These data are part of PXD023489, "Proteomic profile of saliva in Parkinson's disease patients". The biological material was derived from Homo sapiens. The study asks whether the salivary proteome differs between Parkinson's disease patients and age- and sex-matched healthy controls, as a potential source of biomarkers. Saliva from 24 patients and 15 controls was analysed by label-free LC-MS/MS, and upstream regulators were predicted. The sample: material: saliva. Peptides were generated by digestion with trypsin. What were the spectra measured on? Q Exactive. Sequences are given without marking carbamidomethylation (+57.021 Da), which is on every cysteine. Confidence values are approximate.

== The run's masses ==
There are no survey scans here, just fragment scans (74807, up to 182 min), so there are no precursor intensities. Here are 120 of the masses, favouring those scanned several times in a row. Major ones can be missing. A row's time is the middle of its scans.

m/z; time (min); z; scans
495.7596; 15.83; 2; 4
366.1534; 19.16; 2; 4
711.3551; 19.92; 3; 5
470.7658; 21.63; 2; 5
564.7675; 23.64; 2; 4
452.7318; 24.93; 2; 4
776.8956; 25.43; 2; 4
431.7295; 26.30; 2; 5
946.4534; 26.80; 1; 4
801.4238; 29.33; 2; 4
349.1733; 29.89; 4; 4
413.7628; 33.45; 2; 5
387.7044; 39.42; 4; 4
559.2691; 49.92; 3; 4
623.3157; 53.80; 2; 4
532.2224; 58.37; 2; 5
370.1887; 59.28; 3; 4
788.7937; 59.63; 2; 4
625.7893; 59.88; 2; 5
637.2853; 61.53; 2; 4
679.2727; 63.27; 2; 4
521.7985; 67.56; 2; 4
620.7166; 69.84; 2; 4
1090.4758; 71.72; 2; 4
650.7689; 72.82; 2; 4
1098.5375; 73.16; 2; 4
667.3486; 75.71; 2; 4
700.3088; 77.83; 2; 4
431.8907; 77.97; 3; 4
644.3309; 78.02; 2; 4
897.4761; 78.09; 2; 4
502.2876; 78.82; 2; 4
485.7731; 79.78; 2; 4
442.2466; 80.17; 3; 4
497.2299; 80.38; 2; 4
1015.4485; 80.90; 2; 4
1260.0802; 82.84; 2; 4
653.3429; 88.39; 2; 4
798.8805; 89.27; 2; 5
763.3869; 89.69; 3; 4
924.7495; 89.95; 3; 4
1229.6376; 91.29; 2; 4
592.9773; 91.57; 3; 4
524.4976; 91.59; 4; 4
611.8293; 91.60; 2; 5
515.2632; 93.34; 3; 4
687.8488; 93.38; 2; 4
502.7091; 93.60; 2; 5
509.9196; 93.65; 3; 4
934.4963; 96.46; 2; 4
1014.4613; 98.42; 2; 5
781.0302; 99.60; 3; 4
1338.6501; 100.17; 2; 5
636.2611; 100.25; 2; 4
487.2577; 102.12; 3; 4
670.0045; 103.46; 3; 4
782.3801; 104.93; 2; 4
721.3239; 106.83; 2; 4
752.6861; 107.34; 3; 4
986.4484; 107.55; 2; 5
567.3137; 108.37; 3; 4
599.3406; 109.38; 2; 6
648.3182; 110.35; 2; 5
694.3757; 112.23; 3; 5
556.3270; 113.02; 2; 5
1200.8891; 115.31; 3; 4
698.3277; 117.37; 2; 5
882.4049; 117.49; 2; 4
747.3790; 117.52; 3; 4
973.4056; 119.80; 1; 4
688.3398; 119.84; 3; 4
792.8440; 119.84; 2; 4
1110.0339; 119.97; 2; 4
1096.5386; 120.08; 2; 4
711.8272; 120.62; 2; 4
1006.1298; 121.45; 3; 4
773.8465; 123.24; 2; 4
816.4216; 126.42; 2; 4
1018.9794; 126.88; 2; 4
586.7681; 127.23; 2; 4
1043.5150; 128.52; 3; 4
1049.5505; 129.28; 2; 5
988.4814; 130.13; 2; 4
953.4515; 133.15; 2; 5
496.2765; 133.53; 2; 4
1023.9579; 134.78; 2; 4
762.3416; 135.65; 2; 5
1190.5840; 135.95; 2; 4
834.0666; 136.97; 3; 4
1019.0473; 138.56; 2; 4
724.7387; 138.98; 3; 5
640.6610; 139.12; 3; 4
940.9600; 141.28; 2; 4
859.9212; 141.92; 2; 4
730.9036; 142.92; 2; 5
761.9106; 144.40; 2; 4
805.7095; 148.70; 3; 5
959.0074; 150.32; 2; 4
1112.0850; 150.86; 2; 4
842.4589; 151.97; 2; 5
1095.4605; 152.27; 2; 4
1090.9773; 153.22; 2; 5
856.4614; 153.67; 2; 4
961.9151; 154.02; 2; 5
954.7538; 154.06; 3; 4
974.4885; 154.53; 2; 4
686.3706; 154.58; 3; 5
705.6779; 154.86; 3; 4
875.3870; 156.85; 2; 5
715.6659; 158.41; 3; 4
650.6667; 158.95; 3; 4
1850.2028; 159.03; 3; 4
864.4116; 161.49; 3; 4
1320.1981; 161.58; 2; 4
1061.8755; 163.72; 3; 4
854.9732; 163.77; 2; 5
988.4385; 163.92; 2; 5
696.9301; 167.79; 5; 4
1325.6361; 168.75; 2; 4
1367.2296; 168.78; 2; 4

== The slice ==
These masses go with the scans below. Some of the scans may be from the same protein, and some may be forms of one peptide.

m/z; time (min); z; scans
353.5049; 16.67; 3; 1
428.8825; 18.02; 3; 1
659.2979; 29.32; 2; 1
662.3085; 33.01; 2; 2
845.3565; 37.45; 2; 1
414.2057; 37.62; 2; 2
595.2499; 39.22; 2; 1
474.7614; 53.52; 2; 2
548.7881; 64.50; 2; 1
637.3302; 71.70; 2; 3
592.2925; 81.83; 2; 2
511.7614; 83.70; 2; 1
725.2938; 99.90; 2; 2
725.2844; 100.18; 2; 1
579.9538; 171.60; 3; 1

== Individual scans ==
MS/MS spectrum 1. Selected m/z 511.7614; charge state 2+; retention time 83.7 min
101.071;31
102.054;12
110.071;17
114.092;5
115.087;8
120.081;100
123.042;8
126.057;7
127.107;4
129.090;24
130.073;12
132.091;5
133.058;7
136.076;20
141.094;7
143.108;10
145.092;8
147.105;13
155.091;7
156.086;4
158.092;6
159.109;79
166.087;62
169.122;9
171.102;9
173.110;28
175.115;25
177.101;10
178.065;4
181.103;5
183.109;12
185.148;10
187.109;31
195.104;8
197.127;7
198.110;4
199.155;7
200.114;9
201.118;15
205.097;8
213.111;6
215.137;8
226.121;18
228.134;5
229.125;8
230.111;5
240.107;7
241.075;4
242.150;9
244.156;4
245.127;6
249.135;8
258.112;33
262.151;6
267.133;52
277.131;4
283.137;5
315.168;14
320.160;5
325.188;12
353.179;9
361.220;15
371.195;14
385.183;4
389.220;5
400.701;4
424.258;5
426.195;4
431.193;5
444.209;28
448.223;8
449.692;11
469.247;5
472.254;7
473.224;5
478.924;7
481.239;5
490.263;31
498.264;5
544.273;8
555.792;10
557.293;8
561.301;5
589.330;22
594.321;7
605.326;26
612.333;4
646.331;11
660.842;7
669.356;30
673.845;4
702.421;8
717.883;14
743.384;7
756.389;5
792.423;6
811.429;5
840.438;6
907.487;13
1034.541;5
Interpretation: SVQEIQATF, probability 99%
Ion assignments:
mz,ion
120.081,immonium F
166.087,y1
267.133,y2
101.071,immonium Q
187.109,b2
444.209,b4
371.195,QEI internal
315.168,b3
102.054,immonium E
353.179,QEI-H2O internal
557.293,b5
448.223,y4-H2O
320.160,y3-H2O
756.389,b7
561.301,y5-H2O
426.195,b4-H2O

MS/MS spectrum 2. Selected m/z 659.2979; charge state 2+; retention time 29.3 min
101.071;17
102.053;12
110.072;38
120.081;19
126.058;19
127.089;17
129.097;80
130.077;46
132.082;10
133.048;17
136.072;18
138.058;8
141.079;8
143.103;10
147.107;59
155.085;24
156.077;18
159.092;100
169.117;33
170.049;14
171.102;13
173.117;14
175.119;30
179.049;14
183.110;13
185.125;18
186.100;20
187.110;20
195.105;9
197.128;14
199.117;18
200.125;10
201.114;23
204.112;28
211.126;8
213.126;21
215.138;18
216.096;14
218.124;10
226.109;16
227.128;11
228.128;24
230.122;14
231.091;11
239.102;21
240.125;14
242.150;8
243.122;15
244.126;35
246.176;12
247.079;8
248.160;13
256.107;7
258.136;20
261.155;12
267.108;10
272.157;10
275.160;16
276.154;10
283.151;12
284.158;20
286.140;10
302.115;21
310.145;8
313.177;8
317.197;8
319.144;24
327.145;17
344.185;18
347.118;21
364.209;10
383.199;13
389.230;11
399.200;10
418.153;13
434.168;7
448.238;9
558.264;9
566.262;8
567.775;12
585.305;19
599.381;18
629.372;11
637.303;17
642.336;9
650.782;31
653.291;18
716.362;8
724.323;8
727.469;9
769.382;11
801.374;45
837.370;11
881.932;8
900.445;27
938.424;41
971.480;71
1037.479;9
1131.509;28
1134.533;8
Interpretation: WCAVSEHEATK, probability 99%
Ion assignments:
mz,ion
159.092,immonium W
971.480,y9
801.374,y7
110.072,immonium H
650.782,parent-NH3(2+)
1131.509,y10
900.445,y8
347.118,b2
585.305,y5
248.160,y2
418.153,b3
102.053,immonium E
448.238,y4
566.262,y10(2+)

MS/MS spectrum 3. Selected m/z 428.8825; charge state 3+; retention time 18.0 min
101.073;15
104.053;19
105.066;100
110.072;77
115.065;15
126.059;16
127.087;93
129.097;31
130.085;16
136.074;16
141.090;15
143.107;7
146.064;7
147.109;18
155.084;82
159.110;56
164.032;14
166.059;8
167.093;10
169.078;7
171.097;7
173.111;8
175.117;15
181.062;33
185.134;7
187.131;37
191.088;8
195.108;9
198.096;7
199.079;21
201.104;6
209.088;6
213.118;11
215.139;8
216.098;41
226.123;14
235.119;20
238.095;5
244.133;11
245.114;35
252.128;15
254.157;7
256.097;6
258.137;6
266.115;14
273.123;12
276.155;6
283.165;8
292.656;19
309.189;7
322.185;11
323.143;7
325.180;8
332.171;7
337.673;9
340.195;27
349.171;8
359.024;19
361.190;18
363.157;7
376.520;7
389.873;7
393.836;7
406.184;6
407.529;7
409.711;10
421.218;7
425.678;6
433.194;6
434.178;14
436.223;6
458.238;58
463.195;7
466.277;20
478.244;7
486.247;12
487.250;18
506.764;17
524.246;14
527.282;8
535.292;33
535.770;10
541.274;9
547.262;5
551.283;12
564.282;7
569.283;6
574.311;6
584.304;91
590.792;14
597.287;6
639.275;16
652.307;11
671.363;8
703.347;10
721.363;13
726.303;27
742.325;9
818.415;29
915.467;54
Interpretation: no reliable match

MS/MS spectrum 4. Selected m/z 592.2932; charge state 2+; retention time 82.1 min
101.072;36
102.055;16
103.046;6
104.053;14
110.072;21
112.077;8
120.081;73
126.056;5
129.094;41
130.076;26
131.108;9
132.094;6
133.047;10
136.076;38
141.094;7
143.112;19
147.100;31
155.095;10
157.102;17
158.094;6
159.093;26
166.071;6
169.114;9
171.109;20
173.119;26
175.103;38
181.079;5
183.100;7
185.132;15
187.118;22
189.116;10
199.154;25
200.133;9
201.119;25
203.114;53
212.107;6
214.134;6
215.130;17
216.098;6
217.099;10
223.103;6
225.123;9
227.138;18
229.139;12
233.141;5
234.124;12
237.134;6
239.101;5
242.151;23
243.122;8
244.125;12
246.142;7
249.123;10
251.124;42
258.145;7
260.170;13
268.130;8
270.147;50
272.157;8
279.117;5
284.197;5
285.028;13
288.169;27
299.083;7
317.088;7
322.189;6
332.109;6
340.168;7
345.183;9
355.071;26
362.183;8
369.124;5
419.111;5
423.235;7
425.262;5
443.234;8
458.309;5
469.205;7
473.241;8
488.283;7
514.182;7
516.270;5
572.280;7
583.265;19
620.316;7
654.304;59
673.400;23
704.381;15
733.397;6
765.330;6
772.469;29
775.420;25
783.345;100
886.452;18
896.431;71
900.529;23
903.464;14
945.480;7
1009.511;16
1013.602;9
Interpretation: SSLLEACTFR, probability 99%
Ion assignments:
mz,ion
783.345,y6
120.081,immonium F
896.431,y7
654.304,y5
270.147,b3-H2O
583.265,y4
1009.511,y8
102.055,immonium E
423.235,y3
322.189,y2
765.330,y6-H2O
158.094,y1-NH3

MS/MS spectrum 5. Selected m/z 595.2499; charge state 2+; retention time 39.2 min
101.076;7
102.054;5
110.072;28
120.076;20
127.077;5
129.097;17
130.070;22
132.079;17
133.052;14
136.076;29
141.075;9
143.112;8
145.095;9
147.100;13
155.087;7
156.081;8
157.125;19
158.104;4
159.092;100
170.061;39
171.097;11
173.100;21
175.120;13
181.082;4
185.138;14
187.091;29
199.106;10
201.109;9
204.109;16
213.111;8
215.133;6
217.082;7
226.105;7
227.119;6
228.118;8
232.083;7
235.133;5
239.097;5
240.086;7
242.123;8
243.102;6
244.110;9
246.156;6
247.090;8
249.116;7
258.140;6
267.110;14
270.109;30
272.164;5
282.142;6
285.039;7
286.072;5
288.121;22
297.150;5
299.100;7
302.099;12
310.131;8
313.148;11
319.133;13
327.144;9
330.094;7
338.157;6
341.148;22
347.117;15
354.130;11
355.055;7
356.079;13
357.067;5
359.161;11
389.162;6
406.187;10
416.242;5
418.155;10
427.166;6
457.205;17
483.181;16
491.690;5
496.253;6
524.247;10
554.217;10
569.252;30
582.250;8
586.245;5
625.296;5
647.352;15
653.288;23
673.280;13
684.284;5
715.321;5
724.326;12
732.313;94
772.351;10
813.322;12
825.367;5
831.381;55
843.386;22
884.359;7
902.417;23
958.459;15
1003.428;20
Against scan 2, this peptide measures about 128.10 Da lighter. The peaks in common include that scan's b2 and b3. Moved by the same mass: scan 2's y5 to 457.205 (y4 here), y7 to 673.280 (y6 here), y8 to 772.351 (y7 here), y9 to 843.386 (y8 here).
Interpretation: WCAVSEHEAT, probability 95%
Ion assignments:
mz,ion
159.092,immonium W
110.072,immonium H
843.386,y8
457.205,y4
347.117,b2
673.280,y6
772.351,y7
418.155,b3
102.054,y1-H2O
586.245,y5

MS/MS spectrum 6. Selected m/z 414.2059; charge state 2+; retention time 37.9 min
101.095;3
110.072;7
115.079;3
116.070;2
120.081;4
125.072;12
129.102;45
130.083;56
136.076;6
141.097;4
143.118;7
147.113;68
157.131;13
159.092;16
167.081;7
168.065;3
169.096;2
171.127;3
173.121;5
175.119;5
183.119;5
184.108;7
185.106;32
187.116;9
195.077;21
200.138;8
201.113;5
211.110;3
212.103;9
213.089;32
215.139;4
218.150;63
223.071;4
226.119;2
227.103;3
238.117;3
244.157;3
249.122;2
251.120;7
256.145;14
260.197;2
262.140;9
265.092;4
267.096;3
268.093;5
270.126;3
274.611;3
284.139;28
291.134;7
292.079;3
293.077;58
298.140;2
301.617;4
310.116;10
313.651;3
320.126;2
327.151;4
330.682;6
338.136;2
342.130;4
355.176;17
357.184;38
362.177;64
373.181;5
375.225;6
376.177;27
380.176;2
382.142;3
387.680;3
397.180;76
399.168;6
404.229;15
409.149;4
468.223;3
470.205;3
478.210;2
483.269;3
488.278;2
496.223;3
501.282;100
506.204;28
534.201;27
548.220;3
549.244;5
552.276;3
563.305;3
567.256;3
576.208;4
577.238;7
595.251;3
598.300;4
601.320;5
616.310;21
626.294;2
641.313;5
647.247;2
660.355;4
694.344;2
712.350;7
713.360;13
Interpretation: NPDPWAK, probability 99%
Ion assignments:
mz,ion
501.282,y4
147.113,y1
218.150,y2
129.102,y1-H2O
357.184,y6(2+)
195.077,b2-NH3
616.310,y5
355.176,PWA internal
159.092,immonium W
404.229,y3
713.360,y6
212.103,b2
200.138,y2-H2O
184.108,a2
399.168,DPW internal
598.300,y5-H2O
470.205,DPWA internal
567.256,PDPWA internal
496.223,PDPW internal
483.269,y4-H2O

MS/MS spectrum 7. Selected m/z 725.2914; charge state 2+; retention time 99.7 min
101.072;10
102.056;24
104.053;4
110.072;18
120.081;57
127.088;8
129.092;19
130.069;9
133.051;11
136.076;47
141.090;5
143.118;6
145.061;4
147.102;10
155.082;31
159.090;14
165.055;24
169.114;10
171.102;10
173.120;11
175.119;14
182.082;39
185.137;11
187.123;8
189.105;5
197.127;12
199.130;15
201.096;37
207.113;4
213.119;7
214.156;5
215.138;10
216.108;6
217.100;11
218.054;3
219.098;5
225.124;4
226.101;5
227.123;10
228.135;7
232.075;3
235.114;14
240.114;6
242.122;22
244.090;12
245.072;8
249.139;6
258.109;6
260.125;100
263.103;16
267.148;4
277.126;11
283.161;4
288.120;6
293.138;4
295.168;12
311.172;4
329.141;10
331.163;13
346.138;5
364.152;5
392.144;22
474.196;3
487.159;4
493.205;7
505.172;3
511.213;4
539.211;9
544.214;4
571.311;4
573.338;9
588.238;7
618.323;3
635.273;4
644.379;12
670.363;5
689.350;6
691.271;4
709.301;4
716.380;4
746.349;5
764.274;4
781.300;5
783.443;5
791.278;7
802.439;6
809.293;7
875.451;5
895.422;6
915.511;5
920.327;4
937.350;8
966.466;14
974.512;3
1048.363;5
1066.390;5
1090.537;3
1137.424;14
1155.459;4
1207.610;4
Interpretation: FDEFFSEGCAPGS, probability 90%
Ion assignments:
mz,ion
260.125,y3
120.081,immonium F
102.056,immonium E
392.144,b3
263.103,b2
331.163,y4
539.211,b4
364.152,a3
145.061,y2-H2O
764.274,y8

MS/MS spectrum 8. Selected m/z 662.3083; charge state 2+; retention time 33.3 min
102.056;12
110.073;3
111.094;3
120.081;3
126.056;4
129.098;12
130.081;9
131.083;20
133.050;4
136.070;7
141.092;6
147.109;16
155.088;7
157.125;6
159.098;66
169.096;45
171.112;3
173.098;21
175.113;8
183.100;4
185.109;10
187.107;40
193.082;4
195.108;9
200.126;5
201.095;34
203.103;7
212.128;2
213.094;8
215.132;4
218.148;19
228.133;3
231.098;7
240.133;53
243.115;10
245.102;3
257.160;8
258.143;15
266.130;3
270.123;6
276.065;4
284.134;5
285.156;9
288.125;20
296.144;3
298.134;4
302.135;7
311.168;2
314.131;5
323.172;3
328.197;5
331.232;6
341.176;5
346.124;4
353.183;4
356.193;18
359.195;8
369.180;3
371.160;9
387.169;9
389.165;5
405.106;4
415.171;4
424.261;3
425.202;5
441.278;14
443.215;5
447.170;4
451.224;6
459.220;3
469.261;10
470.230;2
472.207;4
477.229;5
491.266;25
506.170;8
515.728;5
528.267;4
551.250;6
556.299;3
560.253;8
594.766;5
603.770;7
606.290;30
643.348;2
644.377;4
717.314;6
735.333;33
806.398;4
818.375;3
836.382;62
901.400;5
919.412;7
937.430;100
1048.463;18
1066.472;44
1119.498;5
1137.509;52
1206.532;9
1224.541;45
Interpretation: VSAETTEDCIAK, probability 99%
Ion assignments:
mz,ion
937.430,y8
836.382,y7
240.133,b3-H2O
1137.509,y10
169.096,b2-H2O
1224.541,y11
1066.472,y9
187.107,b2
735.333,y6
606.290,y5
491.266,y4
218.148,y2
1048.463,y9-H2O
258.143,b3
102.056,immonium E
1206.532,y11-H2O
560.253,y10-H2O(2+)
203.103,TT internal
302.135,AET internal
603.770,y11-H2O(2+)
231.098,ET internal
919.412,y8-H2O
331.232,y3
389.165,SAET internal
1119.498,y10-H2O
447.170,TTED internal
276.065,DC internal
405.106,EDC internal
346.124,TED internal
818.375,y7-H2O
369.180,b4-H2O
470.230,b5-H2O

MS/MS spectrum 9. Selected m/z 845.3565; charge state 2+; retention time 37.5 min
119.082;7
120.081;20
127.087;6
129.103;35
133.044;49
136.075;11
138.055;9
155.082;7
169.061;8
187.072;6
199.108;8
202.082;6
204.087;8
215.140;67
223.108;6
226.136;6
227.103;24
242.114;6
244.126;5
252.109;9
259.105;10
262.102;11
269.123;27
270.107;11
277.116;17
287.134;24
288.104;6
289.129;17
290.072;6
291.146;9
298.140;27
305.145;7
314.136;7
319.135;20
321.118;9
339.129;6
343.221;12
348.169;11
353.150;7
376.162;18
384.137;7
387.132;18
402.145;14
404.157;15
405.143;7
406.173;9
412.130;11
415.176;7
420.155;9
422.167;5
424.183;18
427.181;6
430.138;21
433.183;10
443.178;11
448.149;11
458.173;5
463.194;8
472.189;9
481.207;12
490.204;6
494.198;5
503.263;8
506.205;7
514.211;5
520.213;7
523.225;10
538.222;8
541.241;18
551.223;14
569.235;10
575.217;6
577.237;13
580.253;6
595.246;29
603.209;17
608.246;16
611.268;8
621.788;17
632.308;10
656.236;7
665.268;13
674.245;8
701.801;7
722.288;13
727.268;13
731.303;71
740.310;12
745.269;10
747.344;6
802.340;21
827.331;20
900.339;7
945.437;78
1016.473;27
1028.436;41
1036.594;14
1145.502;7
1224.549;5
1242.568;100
Interpretation: EGTCPEAPTDECKPV, probability 99%
Ion assignments:
mz,ion
1242.568,y11
945.437,y8
731.303,PTDECK internal
215.140,y2
133.044,immonium C(cam)
298.140,PEA internal
1016.473,y9
430.138,b4-H2O
387.132,CPE internal
621.788,y11(2+)
603.209,PTDEC internal
727.268,b7-H2O
443.178,PTDE internal
448.149,b4
270.107,b3-H2O
632.308,y5
420.155,a4
674.245,b6
169.061,b2-H2O
503.263,y4
611.268,PEAPTD internal
314.136,PTD internal
701.801,y12(2+)
656.236,b6-H2O
187.072,b2
458.173,CPEA internal
1224.549,y11-H2O

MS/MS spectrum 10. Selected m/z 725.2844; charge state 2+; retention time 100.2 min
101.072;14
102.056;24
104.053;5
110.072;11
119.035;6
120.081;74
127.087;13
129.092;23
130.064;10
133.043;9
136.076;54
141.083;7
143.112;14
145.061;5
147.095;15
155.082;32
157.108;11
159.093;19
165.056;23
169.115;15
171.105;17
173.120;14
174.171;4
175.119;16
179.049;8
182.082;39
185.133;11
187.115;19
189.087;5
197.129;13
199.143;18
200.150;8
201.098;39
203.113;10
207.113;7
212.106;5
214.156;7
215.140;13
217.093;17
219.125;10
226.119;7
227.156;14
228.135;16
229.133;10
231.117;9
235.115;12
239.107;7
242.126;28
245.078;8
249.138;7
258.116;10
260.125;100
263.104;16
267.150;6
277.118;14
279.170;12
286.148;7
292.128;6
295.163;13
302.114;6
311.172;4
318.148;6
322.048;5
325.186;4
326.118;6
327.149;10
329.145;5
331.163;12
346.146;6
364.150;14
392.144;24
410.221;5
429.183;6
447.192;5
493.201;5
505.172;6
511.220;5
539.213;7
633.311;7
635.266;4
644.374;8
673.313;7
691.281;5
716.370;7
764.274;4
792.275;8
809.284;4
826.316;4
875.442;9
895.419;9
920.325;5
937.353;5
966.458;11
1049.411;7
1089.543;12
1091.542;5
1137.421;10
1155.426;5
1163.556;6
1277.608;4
Same precursor as scan 7. Shared peaks include that scan's b2, b3, b4, y3, y4 and y8.
Interpretation: FDEFFSEGCAPGS, probability 99%
Ion assignments:
mz,ion
260.125,y3
120.081,immonium F
392.144,b3
102.056,immonium E
263.104,b2
364.150,a3
331.163,y4
133.043,immonium C(cam)
539.213,b4
226.119,APG internal
145.061,y2-H2O
511.220,a4
764.274,y8

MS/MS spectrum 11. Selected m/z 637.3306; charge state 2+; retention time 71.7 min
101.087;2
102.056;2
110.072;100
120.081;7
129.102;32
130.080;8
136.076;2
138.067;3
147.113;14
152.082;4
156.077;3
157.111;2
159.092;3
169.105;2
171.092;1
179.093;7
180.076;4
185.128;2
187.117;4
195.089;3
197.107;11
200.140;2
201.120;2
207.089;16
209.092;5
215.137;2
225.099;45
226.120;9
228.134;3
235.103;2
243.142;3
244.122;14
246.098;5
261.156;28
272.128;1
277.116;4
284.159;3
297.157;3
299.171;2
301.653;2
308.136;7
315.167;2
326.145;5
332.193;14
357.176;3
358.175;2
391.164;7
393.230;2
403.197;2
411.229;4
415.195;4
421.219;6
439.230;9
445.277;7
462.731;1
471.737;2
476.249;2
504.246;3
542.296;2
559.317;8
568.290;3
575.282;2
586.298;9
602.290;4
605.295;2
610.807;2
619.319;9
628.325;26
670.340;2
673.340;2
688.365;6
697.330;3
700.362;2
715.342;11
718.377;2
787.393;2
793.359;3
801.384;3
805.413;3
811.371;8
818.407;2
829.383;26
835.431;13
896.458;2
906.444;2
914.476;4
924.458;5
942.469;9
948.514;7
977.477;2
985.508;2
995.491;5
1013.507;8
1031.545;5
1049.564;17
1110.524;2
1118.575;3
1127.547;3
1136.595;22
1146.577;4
Interpretation: HSTIFENLANK, probability 99%
Ion assignments:
mz,ion
110.072,immonium H
225.099,b2
129.102,y1-H2O
261.156,y2
628.325,parent-H2O(2+)
829.383,b7
1136.595,y10
1049.564,y9
207.089,b2-H2O
332.193,y3
147.113,y1
835.431,y7
715.342,b6
439.230,b4
586.298,b5
942.469,b8
811.371,b7-H2O
559.317,y5
1013.507,b9
948.514,y8
308.136,b3-H2O
391.164,FEN internal
120.081,immonium F
445.277,y4
421.219,b4-H2O
688.365,y6
326.145,b3
995.491,b9-H2O
924.458,b8-H2O
1031.545,y9-H2O
914.476,a8
277.116,FE internal
415.195,b7(2+)
1127.547,b10
504.246,IFEN internal
697.330,b6-H2O
228.134,NL internal
1118.575,y10-H2O
568.290,b5-H2O
357.176,ENL internal
801.384,a7
1110.524,b10-NH3
299.171,NLA internal
358.175,b6(2+)
215.137,TI internal
315.167,y3-NH3
102.056,immonium E
471.737,b8(2+)
185.128,LA internal
200.140,NL-CO internal
542.296,y5-NH3
818.407,y7-NH3
985.508,a9
462.731,b8-H2O(2+)

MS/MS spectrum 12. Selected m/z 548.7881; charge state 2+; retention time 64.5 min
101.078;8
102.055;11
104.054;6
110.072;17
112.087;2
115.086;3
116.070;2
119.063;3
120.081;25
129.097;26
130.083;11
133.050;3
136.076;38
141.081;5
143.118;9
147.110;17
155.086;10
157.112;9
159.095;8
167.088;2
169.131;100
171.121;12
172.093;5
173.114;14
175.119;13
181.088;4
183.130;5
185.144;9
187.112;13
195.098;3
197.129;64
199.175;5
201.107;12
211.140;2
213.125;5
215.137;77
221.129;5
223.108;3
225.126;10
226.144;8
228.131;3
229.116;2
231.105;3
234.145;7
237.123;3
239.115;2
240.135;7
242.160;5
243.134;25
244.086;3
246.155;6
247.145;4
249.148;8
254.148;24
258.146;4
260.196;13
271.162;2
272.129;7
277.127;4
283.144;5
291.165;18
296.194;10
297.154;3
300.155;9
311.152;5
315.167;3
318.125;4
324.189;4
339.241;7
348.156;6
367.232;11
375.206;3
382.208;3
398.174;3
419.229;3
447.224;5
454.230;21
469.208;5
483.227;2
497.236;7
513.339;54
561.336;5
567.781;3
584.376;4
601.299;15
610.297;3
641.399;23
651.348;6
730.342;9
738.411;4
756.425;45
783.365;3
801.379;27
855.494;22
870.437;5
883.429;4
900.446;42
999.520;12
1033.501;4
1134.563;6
Interpretation: PVVAEFYGSK, probability 99%
Ion assignments:
mz,ion
169.131,a2
197.129,b2
900.446,y8
136.076,immonium Y
801.379,y7
120.081,immonium F
454.230,y4
291.165,y3
601.299,y5
999.520,y9
102.055,immonium E
367.232,b4
296.194,b3
730.342,y6
300.155,VAE internal
234.145,y2
339.241,a4
348.156,AEF internal
447.224,VAEF internal
883.429,y8-NH3
783.365,y7-H2O

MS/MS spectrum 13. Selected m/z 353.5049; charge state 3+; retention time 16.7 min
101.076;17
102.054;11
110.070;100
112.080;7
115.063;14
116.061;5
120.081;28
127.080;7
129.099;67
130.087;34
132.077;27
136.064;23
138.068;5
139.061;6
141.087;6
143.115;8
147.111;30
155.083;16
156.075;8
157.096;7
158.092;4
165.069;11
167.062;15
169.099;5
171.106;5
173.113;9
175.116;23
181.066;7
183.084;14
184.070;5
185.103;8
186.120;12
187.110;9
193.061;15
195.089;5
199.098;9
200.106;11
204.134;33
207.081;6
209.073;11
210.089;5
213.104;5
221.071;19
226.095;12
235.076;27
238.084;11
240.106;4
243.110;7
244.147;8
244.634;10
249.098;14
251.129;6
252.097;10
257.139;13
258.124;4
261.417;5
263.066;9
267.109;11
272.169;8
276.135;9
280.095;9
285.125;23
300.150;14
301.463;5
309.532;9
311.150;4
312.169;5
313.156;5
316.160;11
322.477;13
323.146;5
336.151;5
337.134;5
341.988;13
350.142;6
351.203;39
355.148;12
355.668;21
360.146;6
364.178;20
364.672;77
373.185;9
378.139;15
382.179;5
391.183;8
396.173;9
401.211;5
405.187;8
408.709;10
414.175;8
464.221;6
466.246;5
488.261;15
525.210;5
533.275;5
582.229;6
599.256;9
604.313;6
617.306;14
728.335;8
Interpretation: NQAQEHFGK, probability 99%
Ion assignments:
mz,ion
110.070,immonium H
364.672,y6-NH3(2+)
351.203,y3
130.087,y1-NH3
204.134,y2
147.111,y1
120.081,immonium F
364.178,y6-H2O(2+)
488.261,y4
300.150,y5-H2O(2+)
617.306,y5
102.054,immonium E
244.634,y4(2+)
373.185,y6(2+)
187.110,y2-NH3
414.175,EHF internal
728.335,y6-NH3
243.110,b2
464.221,y8-NH3(2+)

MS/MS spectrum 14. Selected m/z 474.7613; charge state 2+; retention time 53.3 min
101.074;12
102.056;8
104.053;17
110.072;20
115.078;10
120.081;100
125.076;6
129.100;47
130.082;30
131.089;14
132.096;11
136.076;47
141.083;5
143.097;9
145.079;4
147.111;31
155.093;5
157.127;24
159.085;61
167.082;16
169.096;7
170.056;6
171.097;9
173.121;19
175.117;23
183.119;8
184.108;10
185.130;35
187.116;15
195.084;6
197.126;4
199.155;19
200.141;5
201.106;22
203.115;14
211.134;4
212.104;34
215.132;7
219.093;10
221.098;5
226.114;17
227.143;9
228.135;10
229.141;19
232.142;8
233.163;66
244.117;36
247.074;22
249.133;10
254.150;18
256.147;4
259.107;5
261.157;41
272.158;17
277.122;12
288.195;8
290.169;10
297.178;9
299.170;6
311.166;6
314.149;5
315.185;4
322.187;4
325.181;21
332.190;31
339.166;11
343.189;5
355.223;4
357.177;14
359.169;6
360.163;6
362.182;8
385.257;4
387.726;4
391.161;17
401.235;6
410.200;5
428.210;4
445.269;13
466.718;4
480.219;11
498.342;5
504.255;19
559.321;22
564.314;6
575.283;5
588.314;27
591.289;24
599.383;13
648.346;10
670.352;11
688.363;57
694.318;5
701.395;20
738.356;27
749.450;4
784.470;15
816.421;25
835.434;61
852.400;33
Compared with scan 11, this peptide measures about 325.14 Da lighter. The peaks in common include that scan's y1, y3, y4, y5 and y7. Moved by the same mass: that scan's b5 to 261.157 (b2 here), b7 to 504.255 (b4 here), b9 to 688.363 (b6 here).
Interpretation: IFENLANK, probability 99%
Ion assignments:
mz,ion
120.081,immonium F
233.163,a2
835.434,y7
688.363,b6
129.100,y1-H2O
261.157,b2
332.190,y3
147.111,y1
559.321,y5
504.255,b4
391.161,FEN internal
445.269,y4
670.352,b6-H2O
102.056,immonium E
299.170,NLA internal
428.210,ENLA internal

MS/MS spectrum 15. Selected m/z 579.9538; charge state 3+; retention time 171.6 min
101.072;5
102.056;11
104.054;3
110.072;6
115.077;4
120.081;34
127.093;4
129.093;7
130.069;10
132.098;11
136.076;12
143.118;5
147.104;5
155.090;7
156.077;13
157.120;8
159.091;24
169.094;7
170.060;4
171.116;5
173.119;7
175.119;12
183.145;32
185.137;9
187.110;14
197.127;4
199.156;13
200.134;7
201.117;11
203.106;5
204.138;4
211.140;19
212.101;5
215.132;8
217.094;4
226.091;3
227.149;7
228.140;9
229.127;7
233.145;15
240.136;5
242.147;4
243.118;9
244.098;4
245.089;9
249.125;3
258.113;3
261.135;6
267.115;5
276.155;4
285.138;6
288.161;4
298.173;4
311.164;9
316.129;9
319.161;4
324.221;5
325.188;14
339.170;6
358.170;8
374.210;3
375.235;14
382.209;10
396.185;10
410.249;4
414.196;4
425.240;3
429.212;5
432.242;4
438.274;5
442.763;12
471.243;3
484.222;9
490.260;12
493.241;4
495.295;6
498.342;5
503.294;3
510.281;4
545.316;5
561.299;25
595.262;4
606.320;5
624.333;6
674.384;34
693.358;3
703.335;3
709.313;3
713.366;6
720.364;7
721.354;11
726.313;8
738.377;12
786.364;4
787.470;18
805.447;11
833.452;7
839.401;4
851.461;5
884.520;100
Interpretation: EDLIWELLNQAQEH, probability 35%
Ion assignments:
mz,ion
159.091,immonium W
156.077,y1
738.377,y12-H2O(2+)
102.056,a1
484.222,y4
726.313,y6
110.072,immonium H
101.072,immonium Q
786.364,b6
839.401,y7
471.243,b4

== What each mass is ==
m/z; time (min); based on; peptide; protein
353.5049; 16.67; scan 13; NQAQEHFGK; TF
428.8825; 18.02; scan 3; unassigned; -
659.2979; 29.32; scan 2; WCAVSEHEATK; TF
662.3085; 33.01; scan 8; VSAETTEDCIAK; TF
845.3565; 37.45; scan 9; EGTCPEAPTDECKPV; TF
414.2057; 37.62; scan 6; NPDPWAK; TF
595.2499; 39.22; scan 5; WCAVSEHEAT; TF
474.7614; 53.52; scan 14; IFENLANK; TF
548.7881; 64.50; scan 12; PVVAEFYGSK; TF
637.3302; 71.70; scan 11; HSTIFENLANK; TF
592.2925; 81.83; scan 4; SSLLEACTFR; TF
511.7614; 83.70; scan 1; SVQEIQATF; ORM1 (or a close relative)
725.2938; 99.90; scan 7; FDEFFSEGCAPGS; TF
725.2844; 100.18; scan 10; FDEFFSEGCAPGS; TF
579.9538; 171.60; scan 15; EDLIWELLNQAQEH (only a guess); TF, if the peptide is right

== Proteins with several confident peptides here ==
- Scans 2, 4, 5, 6, 7, 8, 9, 10, 11, 12, 13 and 14: 11 peptides of Serotransferrin (TF, P02787). These scans cover residues 27-37, 98-107, 226-236, 287-295, 347-361, 388-399, 495-507, 565-571 and 687-696 of its 698 residues. Scan 15 may belong here too.